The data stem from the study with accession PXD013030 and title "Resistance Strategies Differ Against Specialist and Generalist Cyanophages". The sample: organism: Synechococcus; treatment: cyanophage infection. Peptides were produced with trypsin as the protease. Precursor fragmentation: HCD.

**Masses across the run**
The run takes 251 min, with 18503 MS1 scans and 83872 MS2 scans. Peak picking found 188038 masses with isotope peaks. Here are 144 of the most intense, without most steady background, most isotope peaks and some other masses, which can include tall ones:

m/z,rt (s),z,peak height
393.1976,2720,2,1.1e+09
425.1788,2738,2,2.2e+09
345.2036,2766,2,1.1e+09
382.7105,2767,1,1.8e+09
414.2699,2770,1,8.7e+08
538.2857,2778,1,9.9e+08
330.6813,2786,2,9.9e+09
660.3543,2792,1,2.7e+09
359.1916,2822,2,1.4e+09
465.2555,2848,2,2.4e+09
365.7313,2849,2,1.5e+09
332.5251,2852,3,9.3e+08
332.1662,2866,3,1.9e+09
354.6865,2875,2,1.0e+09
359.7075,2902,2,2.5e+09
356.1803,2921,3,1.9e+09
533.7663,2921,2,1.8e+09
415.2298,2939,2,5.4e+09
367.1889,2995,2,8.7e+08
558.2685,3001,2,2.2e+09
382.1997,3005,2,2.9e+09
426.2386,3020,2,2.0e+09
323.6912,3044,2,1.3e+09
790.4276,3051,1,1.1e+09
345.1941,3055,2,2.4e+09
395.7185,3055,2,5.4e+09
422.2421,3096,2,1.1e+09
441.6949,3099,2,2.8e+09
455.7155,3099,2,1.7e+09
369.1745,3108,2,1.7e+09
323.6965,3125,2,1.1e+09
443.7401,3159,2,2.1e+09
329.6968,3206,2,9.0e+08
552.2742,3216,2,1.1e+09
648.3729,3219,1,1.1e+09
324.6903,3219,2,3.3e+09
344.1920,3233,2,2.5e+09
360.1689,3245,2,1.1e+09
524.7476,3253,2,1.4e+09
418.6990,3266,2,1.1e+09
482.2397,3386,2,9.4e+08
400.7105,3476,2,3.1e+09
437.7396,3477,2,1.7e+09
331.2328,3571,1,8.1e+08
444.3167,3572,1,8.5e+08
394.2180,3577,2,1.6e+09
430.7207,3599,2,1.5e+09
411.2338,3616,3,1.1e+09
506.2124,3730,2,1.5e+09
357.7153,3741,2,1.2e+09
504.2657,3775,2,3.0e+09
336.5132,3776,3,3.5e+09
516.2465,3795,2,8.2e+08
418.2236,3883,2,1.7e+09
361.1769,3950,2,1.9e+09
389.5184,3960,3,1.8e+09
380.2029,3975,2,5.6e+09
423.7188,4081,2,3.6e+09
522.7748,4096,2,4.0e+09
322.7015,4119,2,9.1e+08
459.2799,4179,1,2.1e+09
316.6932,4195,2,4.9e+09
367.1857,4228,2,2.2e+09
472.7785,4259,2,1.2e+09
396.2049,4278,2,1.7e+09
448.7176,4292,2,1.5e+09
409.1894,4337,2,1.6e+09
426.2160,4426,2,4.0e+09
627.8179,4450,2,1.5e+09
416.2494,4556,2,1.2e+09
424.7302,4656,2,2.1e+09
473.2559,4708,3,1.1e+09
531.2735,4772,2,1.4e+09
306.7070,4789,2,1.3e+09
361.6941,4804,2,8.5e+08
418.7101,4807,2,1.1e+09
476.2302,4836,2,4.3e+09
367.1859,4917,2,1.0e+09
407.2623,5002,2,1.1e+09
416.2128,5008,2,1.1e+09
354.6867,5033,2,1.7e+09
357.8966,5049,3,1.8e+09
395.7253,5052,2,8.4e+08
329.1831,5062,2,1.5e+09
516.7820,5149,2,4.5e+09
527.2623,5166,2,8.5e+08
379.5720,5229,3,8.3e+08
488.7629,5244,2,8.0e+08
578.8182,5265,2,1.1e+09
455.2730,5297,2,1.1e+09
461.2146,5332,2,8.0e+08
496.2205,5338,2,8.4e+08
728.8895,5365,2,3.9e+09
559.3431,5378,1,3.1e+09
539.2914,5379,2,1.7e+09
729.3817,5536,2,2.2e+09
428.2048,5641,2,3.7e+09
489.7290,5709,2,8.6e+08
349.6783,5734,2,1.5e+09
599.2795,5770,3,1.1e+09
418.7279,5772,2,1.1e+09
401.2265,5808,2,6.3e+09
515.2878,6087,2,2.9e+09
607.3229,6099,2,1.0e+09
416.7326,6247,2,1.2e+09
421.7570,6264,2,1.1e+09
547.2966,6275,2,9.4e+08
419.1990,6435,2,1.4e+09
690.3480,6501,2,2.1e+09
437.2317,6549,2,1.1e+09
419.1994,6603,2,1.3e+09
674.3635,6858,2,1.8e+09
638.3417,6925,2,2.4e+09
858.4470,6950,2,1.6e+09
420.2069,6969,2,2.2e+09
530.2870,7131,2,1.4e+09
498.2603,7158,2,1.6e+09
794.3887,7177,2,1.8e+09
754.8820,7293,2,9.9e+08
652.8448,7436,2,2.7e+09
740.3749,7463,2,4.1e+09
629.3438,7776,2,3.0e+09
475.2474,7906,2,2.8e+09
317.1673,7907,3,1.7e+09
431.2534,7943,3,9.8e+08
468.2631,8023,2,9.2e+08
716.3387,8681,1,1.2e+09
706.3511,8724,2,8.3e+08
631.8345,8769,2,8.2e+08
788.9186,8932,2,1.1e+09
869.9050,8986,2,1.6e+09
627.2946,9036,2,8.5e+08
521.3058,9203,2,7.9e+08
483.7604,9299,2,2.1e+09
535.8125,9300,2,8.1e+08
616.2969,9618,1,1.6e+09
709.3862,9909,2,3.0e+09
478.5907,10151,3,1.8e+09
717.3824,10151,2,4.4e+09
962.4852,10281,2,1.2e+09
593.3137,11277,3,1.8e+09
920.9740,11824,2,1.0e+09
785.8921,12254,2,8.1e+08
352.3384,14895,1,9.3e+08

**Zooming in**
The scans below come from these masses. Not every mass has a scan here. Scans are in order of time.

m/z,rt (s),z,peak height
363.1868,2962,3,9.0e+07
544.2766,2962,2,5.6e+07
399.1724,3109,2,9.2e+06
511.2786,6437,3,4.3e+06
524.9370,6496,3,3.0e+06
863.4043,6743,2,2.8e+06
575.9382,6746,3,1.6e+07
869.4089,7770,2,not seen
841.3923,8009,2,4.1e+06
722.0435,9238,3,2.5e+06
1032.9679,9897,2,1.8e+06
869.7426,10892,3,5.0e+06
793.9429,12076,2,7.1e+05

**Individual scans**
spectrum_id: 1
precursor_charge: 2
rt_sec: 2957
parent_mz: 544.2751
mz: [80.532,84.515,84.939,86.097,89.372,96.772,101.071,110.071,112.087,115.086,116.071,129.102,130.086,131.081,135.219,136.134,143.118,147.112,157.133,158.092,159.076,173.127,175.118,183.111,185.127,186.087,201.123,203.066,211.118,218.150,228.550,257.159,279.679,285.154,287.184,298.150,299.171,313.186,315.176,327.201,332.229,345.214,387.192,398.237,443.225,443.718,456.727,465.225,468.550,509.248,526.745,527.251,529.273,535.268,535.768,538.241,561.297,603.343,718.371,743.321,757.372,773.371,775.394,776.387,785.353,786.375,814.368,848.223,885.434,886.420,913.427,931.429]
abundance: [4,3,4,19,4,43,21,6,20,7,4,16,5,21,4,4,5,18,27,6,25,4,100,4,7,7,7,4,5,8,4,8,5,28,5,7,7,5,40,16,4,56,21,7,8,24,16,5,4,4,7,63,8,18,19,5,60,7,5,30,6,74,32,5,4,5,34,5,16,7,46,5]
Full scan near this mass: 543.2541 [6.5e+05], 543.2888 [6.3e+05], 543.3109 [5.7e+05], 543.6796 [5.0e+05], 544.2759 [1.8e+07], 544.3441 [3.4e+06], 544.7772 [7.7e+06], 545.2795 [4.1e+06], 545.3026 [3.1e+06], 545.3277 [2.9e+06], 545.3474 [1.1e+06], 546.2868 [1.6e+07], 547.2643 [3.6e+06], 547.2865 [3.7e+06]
Peak assignments:
* 175.118 = y1
* 561.297 = y5
* 773.371 = y7
* 387.192 = y7^2+
* 159.076 = b2
* 315.176 = b3
* 527.251 = b5
* 743.321 = b7
* 814.368 = b8
* 913.427 = b9
* 158.092 = y1-NH3
* 257.159 = y2-NH3
* 456.727 = y8-NH3^2+
* 298.150 = b3-NH3
* 509.248 = b5-H2O
* 131.081 = a2
* 287.184 = a3
* 786.375 = a8
* 885.434 = a9
* 535.268 = precursor-H2O^2+
* 535.768 = precursor-NH3^2+
* 203.066 = DS internal
* 112.087 = R-NH3 immonium
Proposed peptide: SARPDSEAVR, probability 0.95

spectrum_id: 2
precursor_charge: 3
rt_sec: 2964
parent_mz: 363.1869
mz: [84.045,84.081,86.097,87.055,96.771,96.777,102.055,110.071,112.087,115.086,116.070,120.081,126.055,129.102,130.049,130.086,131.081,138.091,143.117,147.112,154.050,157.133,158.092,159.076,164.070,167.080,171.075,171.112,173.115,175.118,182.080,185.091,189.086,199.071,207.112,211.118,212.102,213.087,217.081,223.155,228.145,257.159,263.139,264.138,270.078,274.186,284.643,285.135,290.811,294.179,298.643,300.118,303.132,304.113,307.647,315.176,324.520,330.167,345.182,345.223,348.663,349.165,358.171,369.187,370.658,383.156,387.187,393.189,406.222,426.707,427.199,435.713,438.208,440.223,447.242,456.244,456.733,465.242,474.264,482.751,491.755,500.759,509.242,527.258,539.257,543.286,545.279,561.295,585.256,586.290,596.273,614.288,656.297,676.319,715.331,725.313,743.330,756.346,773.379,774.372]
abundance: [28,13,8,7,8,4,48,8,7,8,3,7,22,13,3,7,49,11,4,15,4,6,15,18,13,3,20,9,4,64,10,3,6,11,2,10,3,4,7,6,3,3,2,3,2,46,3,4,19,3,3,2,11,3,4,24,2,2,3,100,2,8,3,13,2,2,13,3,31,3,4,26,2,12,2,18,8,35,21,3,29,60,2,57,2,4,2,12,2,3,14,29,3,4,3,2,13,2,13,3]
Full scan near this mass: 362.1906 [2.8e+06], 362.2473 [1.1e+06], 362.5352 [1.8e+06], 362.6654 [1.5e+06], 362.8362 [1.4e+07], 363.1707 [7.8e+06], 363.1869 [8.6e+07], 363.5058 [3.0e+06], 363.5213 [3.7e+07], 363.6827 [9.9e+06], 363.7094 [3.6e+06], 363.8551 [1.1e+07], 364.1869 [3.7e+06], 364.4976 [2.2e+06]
The same neutral mass as scan 1, in a different charge state and at about the same time. Recurring here: scan 1's b2, b3, b5, b7, y1, y5, y7 and y7^2+.
Peak assignments:
* 175.118 = y1
* 274.186 = y2
* 345.223 = y3
* 173.115 = y3^2+
* 474.264 = y4
* 561.295 = y5
* 676.319 = y6
* 773.379 = y7
* 387.187 = y7^2+
* 465.242 = y8^2+
* 500.759 = y9^2+
* 159.076 = b2
* 315.176 = b3
* 158.092 = b3^2+
* 527.258 = b5
* 614.288 = b6
* 307.647 = b6^2+
* 743.330 = b7
* 257.159 = y2-NH3
* 543.286 = y5-H2O
* 756.346 = y7-NH3
* 456.733 = y8-NH3^2+
* 491.755 = y9-H2O^2+
* 509.242 = b5-H2O
* 596.273 = b6-H2O
* 298.643 = b6-H2O^2+
* 725.313 = b7-H2O
* 131.081 = a2
* 586.290 = a6
* 715.331 = a7
* 143.117 = AV-CO internal
* 171.112 = AV internal
* 185.091 = PD-CO internal
* 189.086 = SE-CO internal
* 199.071 = SE-H2O internal
* 213.087 = PD internal
* 217.081 = SE internal
* 228.145 = AR internal
* 300.118 = PDS internal
* 369.187 = RPD internal
* 440.223 = ARPD internal
* 84.045 = E-H2O immonium
* 102.055 = E immonium
* 112.087 = R-NH3 immonium
Proposed peptide: SARPDSEAVR, probability 0.99

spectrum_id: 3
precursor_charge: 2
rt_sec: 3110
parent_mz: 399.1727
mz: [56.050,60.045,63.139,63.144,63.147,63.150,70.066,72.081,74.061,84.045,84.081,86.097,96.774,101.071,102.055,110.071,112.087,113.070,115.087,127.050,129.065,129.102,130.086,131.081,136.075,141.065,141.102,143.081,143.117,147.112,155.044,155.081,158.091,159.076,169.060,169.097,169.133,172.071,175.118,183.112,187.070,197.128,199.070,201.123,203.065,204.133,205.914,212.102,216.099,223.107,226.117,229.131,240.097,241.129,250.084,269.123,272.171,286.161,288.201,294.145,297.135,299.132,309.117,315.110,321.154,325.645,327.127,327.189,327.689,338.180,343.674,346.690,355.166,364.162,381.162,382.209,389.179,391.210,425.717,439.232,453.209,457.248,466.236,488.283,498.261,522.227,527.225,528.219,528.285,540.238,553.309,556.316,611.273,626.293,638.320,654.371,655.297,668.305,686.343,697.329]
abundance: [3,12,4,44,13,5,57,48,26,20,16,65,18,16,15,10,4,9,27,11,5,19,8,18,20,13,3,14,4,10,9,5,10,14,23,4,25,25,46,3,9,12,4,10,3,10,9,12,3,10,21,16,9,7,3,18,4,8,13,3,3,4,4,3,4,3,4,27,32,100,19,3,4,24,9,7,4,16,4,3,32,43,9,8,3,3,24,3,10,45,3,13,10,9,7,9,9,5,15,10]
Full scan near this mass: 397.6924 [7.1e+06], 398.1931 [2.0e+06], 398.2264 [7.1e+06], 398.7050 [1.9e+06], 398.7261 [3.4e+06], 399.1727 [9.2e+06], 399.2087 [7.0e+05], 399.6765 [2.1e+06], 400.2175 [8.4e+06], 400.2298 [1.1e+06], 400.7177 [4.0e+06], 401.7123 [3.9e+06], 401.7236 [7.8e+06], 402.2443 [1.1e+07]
Peak assignments:
* 175.118 = y1
* 338.180 = y2
* 453.209 = y3
* 540.238 = y4
* 611.273 = y5
* 187.070 = b2
* 158.091 = y1-NH3
* 321.154 = y2-NH3
* 522.227 = y4-H2O
* 297.135 = y5-H2O^2+
* 325.645 = y6-H2O^2+
* 169.060 = b2-H2O
* 240.097 = b3-H2O
* 327.127 = b4-H2O
* 102.055 = a1
* 159.076 = a2
* 216.099 = GAS internal
* 60.045 = S immonium
* 84.045 = E-H2O immonium
* 112.087 = R-NH3 immonium
* 136.075 = Y immonium
Proposed peptide: EGASDYR, probability 0.99

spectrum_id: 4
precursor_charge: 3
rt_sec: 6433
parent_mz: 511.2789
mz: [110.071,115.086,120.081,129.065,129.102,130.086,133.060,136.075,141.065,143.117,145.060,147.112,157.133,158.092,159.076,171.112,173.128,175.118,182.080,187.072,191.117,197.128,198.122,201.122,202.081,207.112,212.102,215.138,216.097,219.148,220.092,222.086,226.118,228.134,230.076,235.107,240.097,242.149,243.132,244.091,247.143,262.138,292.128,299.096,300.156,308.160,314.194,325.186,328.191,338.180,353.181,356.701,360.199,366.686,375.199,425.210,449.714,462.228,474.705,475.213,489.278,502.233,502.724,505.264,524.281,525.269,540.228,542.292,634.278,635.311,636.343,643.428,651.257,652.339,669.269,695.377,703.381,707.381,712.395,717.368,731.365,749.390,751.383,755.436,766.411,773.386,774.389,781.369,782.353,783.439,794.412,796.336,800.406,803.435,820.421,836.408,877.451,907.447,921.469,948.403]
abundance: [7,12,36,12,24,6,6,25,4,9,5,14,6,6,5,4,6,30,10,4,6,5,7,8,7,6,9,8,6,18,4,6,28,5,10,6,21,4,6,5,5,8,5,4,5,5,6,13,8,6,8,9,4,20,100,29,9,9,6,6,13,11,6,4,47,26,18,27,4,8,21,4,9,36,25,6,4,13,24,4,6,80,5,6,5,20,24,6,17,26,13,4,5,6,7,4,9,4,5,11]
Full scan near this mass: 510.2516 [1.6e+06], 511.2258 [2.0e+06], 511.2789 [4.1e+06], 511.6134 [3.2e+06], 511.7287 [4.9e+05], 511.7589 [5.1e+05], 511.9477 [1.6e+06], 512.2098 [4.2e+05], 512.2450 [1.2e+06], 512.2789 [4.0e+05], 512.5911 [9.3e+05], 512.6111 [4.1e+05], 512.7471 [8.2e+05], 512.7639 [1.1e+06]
Peak assignments:
* 175.118 = y1
* 338.180 = y2
* 425.210 = y3
* 524.281 = y4
* 652.339 = y5
* 749.390 = y6
* 375.199 = y6^2+
* 820.421 = y7
* 877.451 = y8
* 542.292 = b5
* 328.191 = b6^2+
* 712.395 = b7
* 356.701 = b7^2+
* 783.439 = b8
* 158.092 = y1-NH3
* 635.311 = y5-NH3
* 366.686 = y6-NH3^2+
* 525.269 = b5-NH3
* 766.411 = b8-NH3
* 755.436 = a8
* 129.065 = GA internal
* 143.117 = IG-CO internal
* 171.112 = IG internal
* 198.122 = PQ-CO internal
* 226.118 = PQ internal
* 228.134 = NI internal
* 242.149 = IGA internal
* 300.156 = VEA internal
* 325.186 = PQV internal
* 136.075 = Y immonium
Proposed peptide: KVEANIGAPQVSYR, probability 0.99

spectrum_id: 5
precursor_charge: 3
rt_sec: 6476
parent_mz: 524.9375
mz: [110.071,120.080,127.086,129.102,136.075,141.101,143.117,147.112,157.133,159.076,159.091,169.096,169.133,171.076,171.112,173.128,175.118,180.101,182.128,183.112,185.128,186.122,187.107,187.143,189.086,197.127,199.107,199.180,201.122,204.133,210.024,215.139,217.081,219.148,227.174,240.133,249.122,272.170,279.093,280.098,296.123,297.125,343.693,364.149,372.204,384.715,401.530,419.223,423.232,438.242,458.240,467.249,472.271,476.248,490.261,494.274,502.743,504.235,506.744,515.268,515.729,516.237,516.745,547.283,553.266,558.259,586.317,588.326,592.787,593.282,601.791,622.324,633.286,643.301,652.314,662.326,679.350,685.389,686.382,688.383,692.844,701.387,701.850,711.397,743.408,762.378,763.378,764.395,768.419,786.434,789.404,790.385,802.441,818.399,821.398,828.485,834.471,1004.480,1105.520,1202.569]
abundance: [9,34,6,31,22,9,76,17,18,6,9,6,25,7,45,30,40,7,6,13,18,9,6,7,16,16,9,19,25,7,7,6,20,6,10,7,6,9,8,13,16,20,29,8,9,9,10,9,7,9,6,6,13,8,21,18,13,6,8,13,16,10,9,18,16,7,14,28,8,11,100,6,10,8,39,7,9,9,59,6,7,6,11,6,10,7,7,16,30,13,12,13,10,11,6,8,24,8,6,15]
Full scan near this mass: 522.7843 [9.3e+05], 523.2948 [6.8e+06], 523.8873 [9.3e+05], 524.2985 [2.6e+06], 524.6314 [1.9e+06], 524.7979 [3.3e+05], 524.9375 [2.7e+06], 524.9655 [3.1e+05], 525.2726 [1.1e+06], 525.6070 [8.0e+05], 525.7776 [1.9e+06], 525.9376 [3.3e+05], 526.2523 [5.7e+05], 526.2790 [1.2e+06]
Peak assignments:
* 175.118 = y1
* 504.235 = y4
* 633.286 = y5
* 818.399 = y6
* 1004.480 = y7
* 502.743 = y7^2+
* 1105.520 = y8
* 553.266 = y8^2+
* 1202.569 = y9
* 601.791 = y9^2+
* 652.314 = y10^2+
* 701.850 = y11^2+
* 171.112 = b2
* 592.787 = y9-H2O^2+
* 593.282 = y9-NH3^2+
* 643.301 = y10-H2O^2+
* 692.844 = y11-H2O^2+
* 143.117 = a2
* 159.091 = W immonium
Proposed peptide: AVVTPTWK(+57.02)EEAER, probability 0.85

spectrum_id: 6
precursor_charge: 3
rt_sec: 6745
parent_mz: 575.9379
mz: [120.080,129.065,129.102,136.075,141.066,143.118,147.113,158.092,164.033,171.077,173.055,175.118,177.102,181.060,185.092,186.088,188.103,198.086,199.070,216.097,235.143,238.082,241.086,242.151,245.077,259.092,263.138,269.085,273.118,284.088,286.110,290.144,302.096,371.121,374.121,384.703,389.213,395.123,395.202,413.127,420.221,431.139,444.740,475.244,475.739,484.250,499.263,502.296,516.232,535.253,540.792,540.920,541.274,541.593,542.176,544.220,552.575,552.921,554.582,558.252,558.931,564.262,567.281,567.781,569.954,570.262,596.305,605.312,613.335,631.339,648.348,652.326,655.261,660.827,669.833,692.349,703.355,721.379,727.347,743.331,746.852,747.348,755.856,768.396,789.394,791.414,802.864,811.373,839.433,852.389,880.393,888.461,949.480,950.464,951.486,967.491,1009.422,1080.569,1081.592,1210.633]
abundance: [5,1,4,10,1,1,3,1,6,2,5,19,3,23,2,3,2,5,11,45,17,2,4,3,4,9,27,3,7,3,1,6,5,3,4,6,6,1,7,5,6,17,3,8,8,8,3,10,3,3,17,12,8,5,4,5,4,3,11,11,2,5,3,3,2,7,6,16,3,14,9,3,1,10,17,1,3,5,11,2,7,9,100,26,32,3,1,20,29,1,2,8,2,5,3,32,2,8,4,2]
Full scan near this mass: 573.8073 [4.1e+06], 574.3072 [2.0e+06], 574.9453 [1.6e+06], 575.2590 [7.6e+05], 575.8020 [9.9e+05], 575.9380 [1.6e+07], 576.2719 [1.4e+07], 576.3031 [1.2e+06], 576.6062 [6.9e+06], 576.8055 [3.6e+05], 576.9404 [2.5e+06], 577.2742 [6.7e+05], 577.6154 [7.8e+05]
Peak assignments:
* 175.118 = y1
* 290.144 = y2
* 389.213 = y3
* 502.296 = y4
* 631.339 = y5
* 768.396 = y6
* 384.703 = y6^2+
* 839.433 = y7
* 420.221 = y7^2+
* 967.491 = y8
* 484.250 = y8^2+
* 1080.569 = y9
* 540.792 = y9^2+
* 605.312 = y10^2+
* 669.833 = y11^2+
* 727.347 = y12^2+
* 755.856 = y13^2+
* 216.097 = b2
* 273.118 = b3
* 158.092 = y1-NH3
* 949.480 = y8-H2O
* 950.464 = y8-NH3
* 475.244 = y8-H2O^2+
* 475.739 = y8-NH3^2+
* 596.305 = y10-H2O^2+
* 660.827 = y11-H2O^2+
* 746.852 = y13-H2O^2+
* 747.348 = y13-NH3^2+
* 811.373 = y14-NH3^2+
* 198.086 = b2-H2O
* 199.070 = b2-NH3
* 371.121 = b4-NH3
* 188.103 = a2
* 570.262 = precursor-NH3^3+
* 173.055 = GD internal
* 186.088 = QG internal
* 242.151 = IQ internal
* 245.077 = DE internal
* 259.092 = EE internal
* 284.088 = GDE-H2O internal
* 302.096 = GDE internal
* 431.139 = GDEE internal
Proposed peptide: SQGDEEIQAHELVDR, probability 0.99

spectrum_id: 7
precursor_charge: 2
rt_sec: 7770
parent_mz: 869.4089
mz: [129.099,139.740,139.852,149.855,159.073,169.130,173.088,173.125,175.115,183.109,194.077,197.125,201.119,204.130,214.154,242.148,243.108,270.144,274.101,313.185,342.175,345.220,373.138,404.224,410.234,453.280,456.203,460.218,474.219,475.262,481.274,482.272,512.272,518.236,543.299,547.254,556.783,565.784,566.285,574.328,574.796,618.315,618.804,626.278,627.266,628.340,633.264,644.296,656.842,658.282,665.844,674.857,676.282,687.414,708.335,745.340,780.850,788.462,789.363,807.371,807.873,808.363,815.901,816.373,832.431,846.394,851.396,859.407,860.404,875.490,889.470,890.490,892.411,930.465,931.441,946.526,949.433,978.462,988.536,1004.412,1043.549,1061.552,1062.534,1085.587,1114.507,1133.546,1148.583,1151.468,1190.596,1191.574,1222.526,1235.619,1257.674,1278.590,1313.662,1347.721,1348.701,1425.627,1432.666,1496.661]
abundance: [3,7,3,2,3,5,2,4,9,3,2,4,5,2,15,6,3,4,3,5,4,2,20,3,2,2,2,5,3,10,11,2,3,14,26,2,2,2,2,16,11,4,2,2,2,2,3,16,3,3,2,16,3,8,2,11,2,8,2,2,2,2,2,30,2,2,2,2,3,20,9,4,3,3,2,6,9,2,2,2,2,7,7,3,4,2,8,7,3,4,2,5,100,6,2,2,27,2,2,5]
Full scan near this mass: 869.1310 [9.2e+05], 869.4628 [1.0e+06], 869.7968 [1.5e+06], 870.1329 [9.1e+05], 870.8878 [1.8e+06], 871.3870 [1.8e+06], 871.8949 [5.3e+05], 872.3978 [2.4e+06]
Peak assignments:
* 204.130 = y2
* 644.296 = y6
* 745.340 = y7
* 892.411 = y8
* 949.433 = y9
* 1278.590 = y12
* 1425.627 = y13
* 1496.661 = y14
* 242.148 = b2
* 313.185 = b3
* 460.218 = b4
* 547.254 = b5
* 676.282 = b6
* 789.363 = b7
* 846.394 = b8
* 1191.574 = b11
* 626.278 = y6-H2O
* 627.266 = y6-NH3
* 1432.666 = y14-CH4SO
* 658.282 = b6-H2O
* 214.154 = a2
* 860.404 = precursor-H2O^2+
Proposed peptide: (+57.02)-AIAM(+15.99)SELGFTPNNDGK, probability 0.75

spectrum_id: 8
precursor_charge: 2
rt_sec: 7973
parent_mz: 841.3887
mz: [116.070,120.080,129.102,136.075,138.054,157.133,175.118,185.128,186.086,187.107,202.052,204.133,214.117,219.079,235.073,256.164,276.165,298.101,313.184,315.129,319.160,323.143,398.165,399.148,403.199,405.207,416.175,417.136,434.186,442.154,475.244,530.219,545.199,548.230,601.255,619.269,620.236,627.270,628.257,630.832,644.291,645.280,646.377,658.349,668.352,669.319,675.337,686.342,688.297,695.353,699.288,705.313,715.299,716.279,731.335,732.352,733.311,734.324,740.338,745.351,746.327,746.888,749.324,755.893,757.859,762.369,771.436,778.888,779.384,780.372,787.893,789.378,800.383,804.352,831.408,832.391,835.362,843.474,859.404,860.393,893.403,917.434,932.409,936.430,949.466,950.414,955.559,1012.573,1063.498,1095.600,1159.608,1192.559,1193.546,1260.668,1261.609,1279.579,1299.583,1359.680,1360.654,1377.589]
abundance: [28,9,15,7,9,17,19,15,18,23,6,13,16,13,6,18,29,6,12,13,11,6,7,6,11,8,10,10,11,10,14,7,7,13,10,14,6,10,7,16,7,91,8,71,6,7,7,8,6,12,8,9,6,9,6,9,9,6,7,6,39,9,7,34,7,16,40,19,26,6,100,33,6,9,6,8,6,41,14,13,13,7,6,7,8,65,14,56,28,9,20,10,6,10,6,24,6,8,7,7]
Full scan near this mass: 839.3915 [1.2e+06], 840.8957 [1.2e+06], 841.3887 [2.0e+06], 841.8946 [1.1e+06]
Peak assignments:
* 204.133 = y2
* 319.160 = y3
* 434.186 = y4
* 548.230 = y5
* 645.280 = y6
* 746.327 = y7
* 893.403 = y8
* 950.414 = y9
* 1063.498 = y10
* 1279.579 = y12
* 749.324 = y14^2+
* 185.128 = b2
* 256.164 = b3
* 403.199 = b4
* 619.269 = b6
* 732.352 = b7
* 789.378 = b8
* 129.102 = y1-H2O
* 187.107 = y2-NH3
* 416.175 = y4-H2O
* 530.219 = y5-H2O
* 627.270 = y6-H2O
* 628.257 = y6-NH3
* 932.409 = y9-H2O
* 601.255 = b6-H2O
* 157.133 = a2
* 832.391 = precursor-H2O^2+
* 442.154 = PNN(+0.98)D internal
* 120.080 = F immonium
Proposed peptide: AIAM(+15.99)SELGFTPNN(+0.98)DGK, probability 0.95 / AIAM(+15.99)SELGFTPN(+0.98)NDGK, probability 0.05

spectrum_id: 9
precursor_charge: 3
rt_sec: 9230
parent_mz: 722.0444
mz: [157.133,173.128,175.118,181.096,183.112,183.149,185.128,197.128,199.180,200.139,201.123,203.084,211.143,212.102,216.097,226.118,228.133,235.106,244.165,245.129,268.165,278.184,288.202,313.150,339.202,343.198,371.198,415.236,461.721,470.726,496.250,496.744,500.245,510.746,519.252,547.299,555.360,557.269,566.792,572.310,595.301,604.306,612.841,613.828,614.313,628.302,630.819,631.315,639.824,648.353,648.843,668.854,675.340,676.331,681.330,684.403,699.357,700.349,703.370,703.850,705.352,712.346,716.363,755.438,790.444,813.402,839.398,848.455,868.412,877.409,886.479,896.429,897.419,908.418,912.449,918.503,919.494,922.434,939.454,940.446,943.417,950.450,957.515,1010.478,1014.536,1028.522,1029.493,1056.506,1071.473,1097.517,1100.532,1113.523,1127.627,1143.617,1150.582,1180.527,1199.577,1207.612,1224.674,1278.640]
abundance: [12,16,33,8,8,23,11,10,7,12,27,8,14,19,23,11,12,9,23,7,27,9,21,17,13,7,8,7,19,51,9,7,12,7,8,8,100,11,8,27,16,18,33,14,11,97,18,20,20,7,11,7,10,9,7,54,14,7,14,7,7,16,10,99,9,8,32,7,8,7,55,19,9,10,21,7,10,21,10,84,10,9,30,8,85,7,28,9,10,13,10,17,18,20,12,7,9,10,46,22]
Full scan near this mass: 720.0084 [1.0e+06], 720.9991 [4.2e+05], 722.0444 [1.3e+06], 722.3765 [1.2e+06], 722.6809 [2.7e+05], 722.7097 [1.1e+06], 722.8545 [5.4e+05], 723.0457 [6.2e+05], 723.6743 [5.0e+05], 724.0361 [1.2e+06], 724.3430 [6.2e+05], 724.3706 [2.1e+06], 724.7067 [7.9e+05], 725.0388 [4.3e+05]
Peak assignments:
* 175.118 = y1
* 288.202 = y2
* 555.360 = y5
* 278.184 = y5^2+
* 684.403 = y6
* 755.438 = y7
* 886.479 = y8
* 957.515 = y9
* 1014.536 = y10
* 1127.627 = y11
* 1224.674 = y12
* 612.841 = y12^2+
* 500.245 = b4
* 628.302 = b5
* 839.398 = b7
* 940.446 = b8
* 470.726 = b8^2+
* 519.252 = b9^2+
* 1150.582 = b10
* 1207.612 = b11
* 604.306 = b11^2+
* 1278.640 = b12
* 639.824 = b12^2+
* 922.434 = b8-H2O
* 461.721 = b8-H2O^2+
* 566.792 = b10-H2O^2+
* 595.301 = b11-H2O^2+
* 630.819 = b12-H2O^2+
* 631.315 = b12-NH3^2+
* 912.449 = a8
* 716.363 = precursor-NH3^3+
* 183.149 = PL-CO internal
* 203.084 = AM internal
* 211.143 = PL internal
* 212.102 = PN internal
* 216.097 = NT internal
* 226.118 = QP internal
* 268.165 = PLG internal
* 313.150 = PNT internal
* 339.202 = PLGA internal
Proposed peptide: RVDEQPNTPLGAMAEPAVIR, probability 0.99

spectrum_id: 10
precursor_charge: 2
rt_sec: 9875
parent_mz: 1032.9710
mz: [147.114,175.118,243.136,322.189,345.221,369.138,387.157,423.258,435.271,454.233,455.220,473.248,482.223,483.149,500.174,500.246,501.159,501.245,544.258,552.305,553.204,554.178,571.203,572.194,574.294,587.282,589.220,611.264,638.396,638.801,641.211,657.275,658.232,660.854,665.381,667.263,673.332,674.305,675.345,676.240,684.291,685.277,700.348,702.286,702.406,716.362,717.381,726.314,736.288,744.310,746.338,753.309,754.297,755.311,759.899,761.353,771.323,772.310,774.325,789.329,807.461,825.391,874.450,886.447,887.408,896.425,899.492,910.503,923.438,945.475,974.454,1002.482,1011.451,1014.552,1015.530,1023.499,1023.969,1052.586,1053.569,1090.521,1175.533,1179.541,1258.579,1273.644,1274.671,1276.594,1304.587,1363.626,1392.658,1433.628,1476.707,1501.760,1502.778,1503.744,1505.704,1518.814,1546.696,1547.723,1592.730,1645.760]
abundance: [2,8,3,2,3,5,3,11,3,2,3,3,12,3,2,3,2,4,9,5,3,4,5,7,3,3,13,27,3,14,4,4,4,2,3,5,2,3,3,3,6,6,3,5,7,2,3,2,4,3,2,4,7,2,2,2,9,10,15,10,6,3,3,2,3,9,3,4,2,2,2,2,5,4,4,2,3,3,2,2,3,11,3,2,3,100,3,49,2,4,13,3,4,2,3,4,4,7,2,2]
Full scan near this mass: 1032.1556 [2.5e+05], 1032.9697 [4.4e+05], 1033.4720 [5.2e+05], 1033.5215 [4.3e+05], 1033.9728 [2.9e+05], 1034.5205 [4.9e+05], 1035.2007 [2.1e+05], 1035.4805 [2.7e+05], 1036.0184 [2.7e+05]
Peak assignments:
* 175.118 = y1
* 322.189 = y2
* 435.271 = y3
* 825.391 = y6
* 896.425 = y7
* 1011.451 = y8
* 1179.541 = y10
* 1276.594 = y11
* 638.801 = y11^2+
* 1363.626 = y12
* 1476.707 = y13
* 589.220 = b7
* 789.329 = b9
* 1258.579 = y11-H2O
* 500.174 = b6-H2O
* 501.159 = b6-NH3
* 571.203 = b7-H2O
* 572.194 = b7-NH3
* 684.291 = b8-H2O
* 685.277 = b8-NH3
* 771.323 = b9-H2O
* 772.310 = b9-NH3
Proposed peptide: SDGGSNALSPPADAC(+57.02)TELFR, probability 0.99

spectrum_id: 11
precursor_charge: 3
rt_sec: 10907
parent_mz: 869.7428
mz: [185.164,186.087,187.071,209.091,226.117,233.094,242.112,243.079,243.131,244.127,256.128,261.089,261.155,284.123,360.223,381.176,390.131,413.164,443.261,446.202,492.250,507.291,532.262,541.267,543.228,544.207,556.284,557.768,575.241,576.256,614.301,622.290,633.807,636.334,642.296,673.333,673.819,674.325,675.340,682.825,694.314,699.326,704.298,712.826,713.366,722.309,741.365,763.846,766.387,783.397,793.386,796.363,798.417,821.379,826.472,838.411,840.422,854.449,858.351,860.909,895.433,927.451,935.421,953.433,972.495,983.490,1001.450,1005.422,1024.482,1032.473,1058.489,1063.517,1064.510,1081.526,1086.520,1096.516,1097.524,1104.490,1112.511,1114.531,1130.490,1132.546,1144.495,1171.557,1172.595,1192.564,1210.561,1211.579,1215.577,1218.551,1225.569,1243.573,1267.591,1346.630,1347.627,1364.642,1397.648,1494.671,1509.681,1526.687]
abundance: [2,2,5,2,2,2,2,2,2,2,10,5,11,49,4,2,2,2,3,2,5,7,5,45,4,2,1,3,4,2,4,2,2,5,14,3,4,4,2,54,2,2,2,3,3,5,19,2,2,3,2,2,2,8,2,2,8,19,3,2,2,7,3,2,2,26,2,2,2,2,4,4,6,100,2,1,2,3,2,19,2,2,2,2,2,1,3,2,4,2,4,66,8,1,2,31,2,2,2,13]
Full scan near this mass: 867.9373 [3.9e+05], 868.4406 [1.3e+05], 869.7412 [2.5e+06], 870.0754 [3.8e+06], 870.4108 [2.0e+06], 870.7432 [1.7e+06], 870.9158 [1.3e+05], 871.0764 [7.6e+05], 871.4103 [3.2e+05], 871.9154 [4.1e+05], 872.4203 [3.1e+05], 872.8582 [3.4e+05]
Peak assignments:
* 261.155 = y2
* 360.223 = y3
* 507.291 = y4
* 636.334 = y5
* 783.397 = y6
* 840.422 = y7
* 927.451 = y8
* 1081.526 = y10
* 541.267 = y10^2+
* 1210.561 = y11
* 1267.591 = y12
* 1364.642 = y13
* 682.825 = y13^2+
* 186.087 = b2
* 543.228 = b5
* 642.296 = b6
* 741.365 = b7
* 854.449 = b8
* 983.490 = b9
* 492.250 = b9^2+
* 1114.531 = b10
* 557.768 = b10^2+
* 1243.573 = b11
* 622.290 = b11^2+
* 1397.648 = b13
* 699.326 = b13^2+
* 1526.687 = b14
* 763.846 = b14^2+
* 244.127 = y2-NH3
* 1063.517 = y10-H2O
* 1064.510 = y10-NH3
* 532.262 = y10-H2O^2+
* 1192.564 = y11-H2O
* 1346.630 = y13-H2O
* 1347.627 = y13-NH3
* 673.819 = y13-H2O^2+
* 1024.482 = y19-NH3^2+
* 1096.516 = b10-H2O
* 1225.569 = b11-H2O
* 614.301 = a6
* 713.366 = a7
* 1215.577 = a11
* 187.071 = GE internal
* 233.094 = EM-CO internal
* 242.112 = PGS internal
* 243.079 = EM-H2O internal
* 243.131 = IE internal
* 261.089 = EM internal
* 284.123 = EPG internal
* 381.176 = PGEP internal
* 390.131 = EME internal
* 413.164 = EPGE internal
* 446.202 = PGSGF internal
* 575.241 = PGSGFE internal
* 674.325 = y13-H2O^2+ iso1
Proposed peptide: GQYGHVVIEMEPGEPGSGFEFVNK, probability 0.99

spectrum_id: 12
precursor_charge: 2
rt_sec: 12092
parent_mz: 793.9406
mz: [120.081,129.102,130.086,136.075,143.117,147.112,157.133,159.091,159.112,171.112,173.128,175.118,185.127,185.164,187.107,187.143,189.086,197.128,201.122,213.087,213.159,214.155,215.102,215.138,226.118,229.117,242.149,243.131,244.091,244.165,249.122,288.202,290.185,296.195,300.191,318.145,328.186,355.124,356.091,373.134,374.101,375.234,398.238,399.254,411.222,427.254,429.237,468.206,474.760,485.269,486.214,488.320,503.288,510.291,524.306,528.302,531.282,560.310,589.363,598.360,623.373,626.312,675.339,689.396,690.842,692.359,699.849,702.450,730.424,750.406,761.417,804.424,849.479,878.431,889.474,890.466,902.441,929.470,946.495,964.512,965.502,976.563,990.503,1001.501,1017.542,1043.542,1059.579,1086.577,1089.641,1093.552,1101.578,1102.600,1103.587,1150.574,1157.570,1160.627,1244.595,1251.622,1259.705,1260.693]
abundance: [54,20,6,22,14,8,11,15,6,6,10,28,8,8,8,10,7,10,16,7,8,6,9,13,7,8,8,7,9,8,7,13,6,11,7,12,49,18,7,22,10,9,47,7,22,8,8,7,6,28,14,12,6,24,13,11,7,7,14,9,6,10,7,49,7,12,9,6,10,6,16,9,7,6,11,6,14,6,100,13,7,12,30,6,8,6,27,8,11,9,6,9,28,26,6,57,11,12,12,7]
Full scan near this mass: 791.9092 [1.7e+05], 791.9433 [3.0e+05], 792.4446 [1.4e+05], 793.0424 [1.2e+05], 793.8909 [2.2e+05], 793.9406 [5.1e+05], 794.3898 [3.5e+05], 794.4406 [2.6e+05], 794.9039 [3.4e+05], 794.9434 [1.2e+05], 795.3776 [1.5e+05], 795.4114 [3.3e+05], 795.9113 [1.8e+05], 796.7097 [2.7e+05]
Peak assignments:
* 147.112 = y1
* 244.165 = y2
* 398.238 = y4
* 485.269 = y5
* 598.360 = y6
* 761.417 = y7
* 889.474 = y8
* 946.495 = y9
* 1059.579 = y10
* 1160.627 = y11
* 1259.705 = y12
* 215.102 = b2
* 328.186 = b3
* 427.254 = b4
* 528.302 = b5
* 129.102 = y1-H2O
* 130.086 = y1-NH3
* 929.470 = y9-NH3
* 510.291 = b5-H2O
* 623.373 = b6-H2O
* 187.107 = a2
* 300.191 = a3
* 136.075 = Y immonium
Proposed peptide: VDIVTIGQYLSPGPK, probability 0.99

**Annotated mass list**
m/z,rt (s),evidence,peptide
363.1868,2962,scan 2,SARPDSEAVR
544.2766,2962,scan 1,SARPDSEAVR
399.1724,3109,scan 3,EGASDYR
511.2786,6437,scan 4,KVEANIGAPQVSYR
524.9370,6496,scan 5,AVVTPTWK(+57.02)EEAER
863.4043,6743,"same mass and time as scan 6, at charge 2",SQGDEEIQAHELVDR
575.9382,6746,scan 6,SQGDEEIQAHELVDR
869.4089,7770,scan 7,(+57.02)-AIAM(+15.99)SELGFTPNNDGK (uncertain)
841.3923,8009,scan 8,AIAM(+15.99)SELGFTPNN(+0.98)DGK (site uncertain)
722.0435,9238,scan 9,RVDEQPNTPLGAMAEPAVIR
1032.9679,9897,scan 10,SDGGSNALSPPADAC(+57.02)TELFR
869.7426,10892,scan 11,GQYGHVVIEMEPGEPGSGFEFVNK
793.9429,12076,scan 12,VDIVTIGQYLSPGPK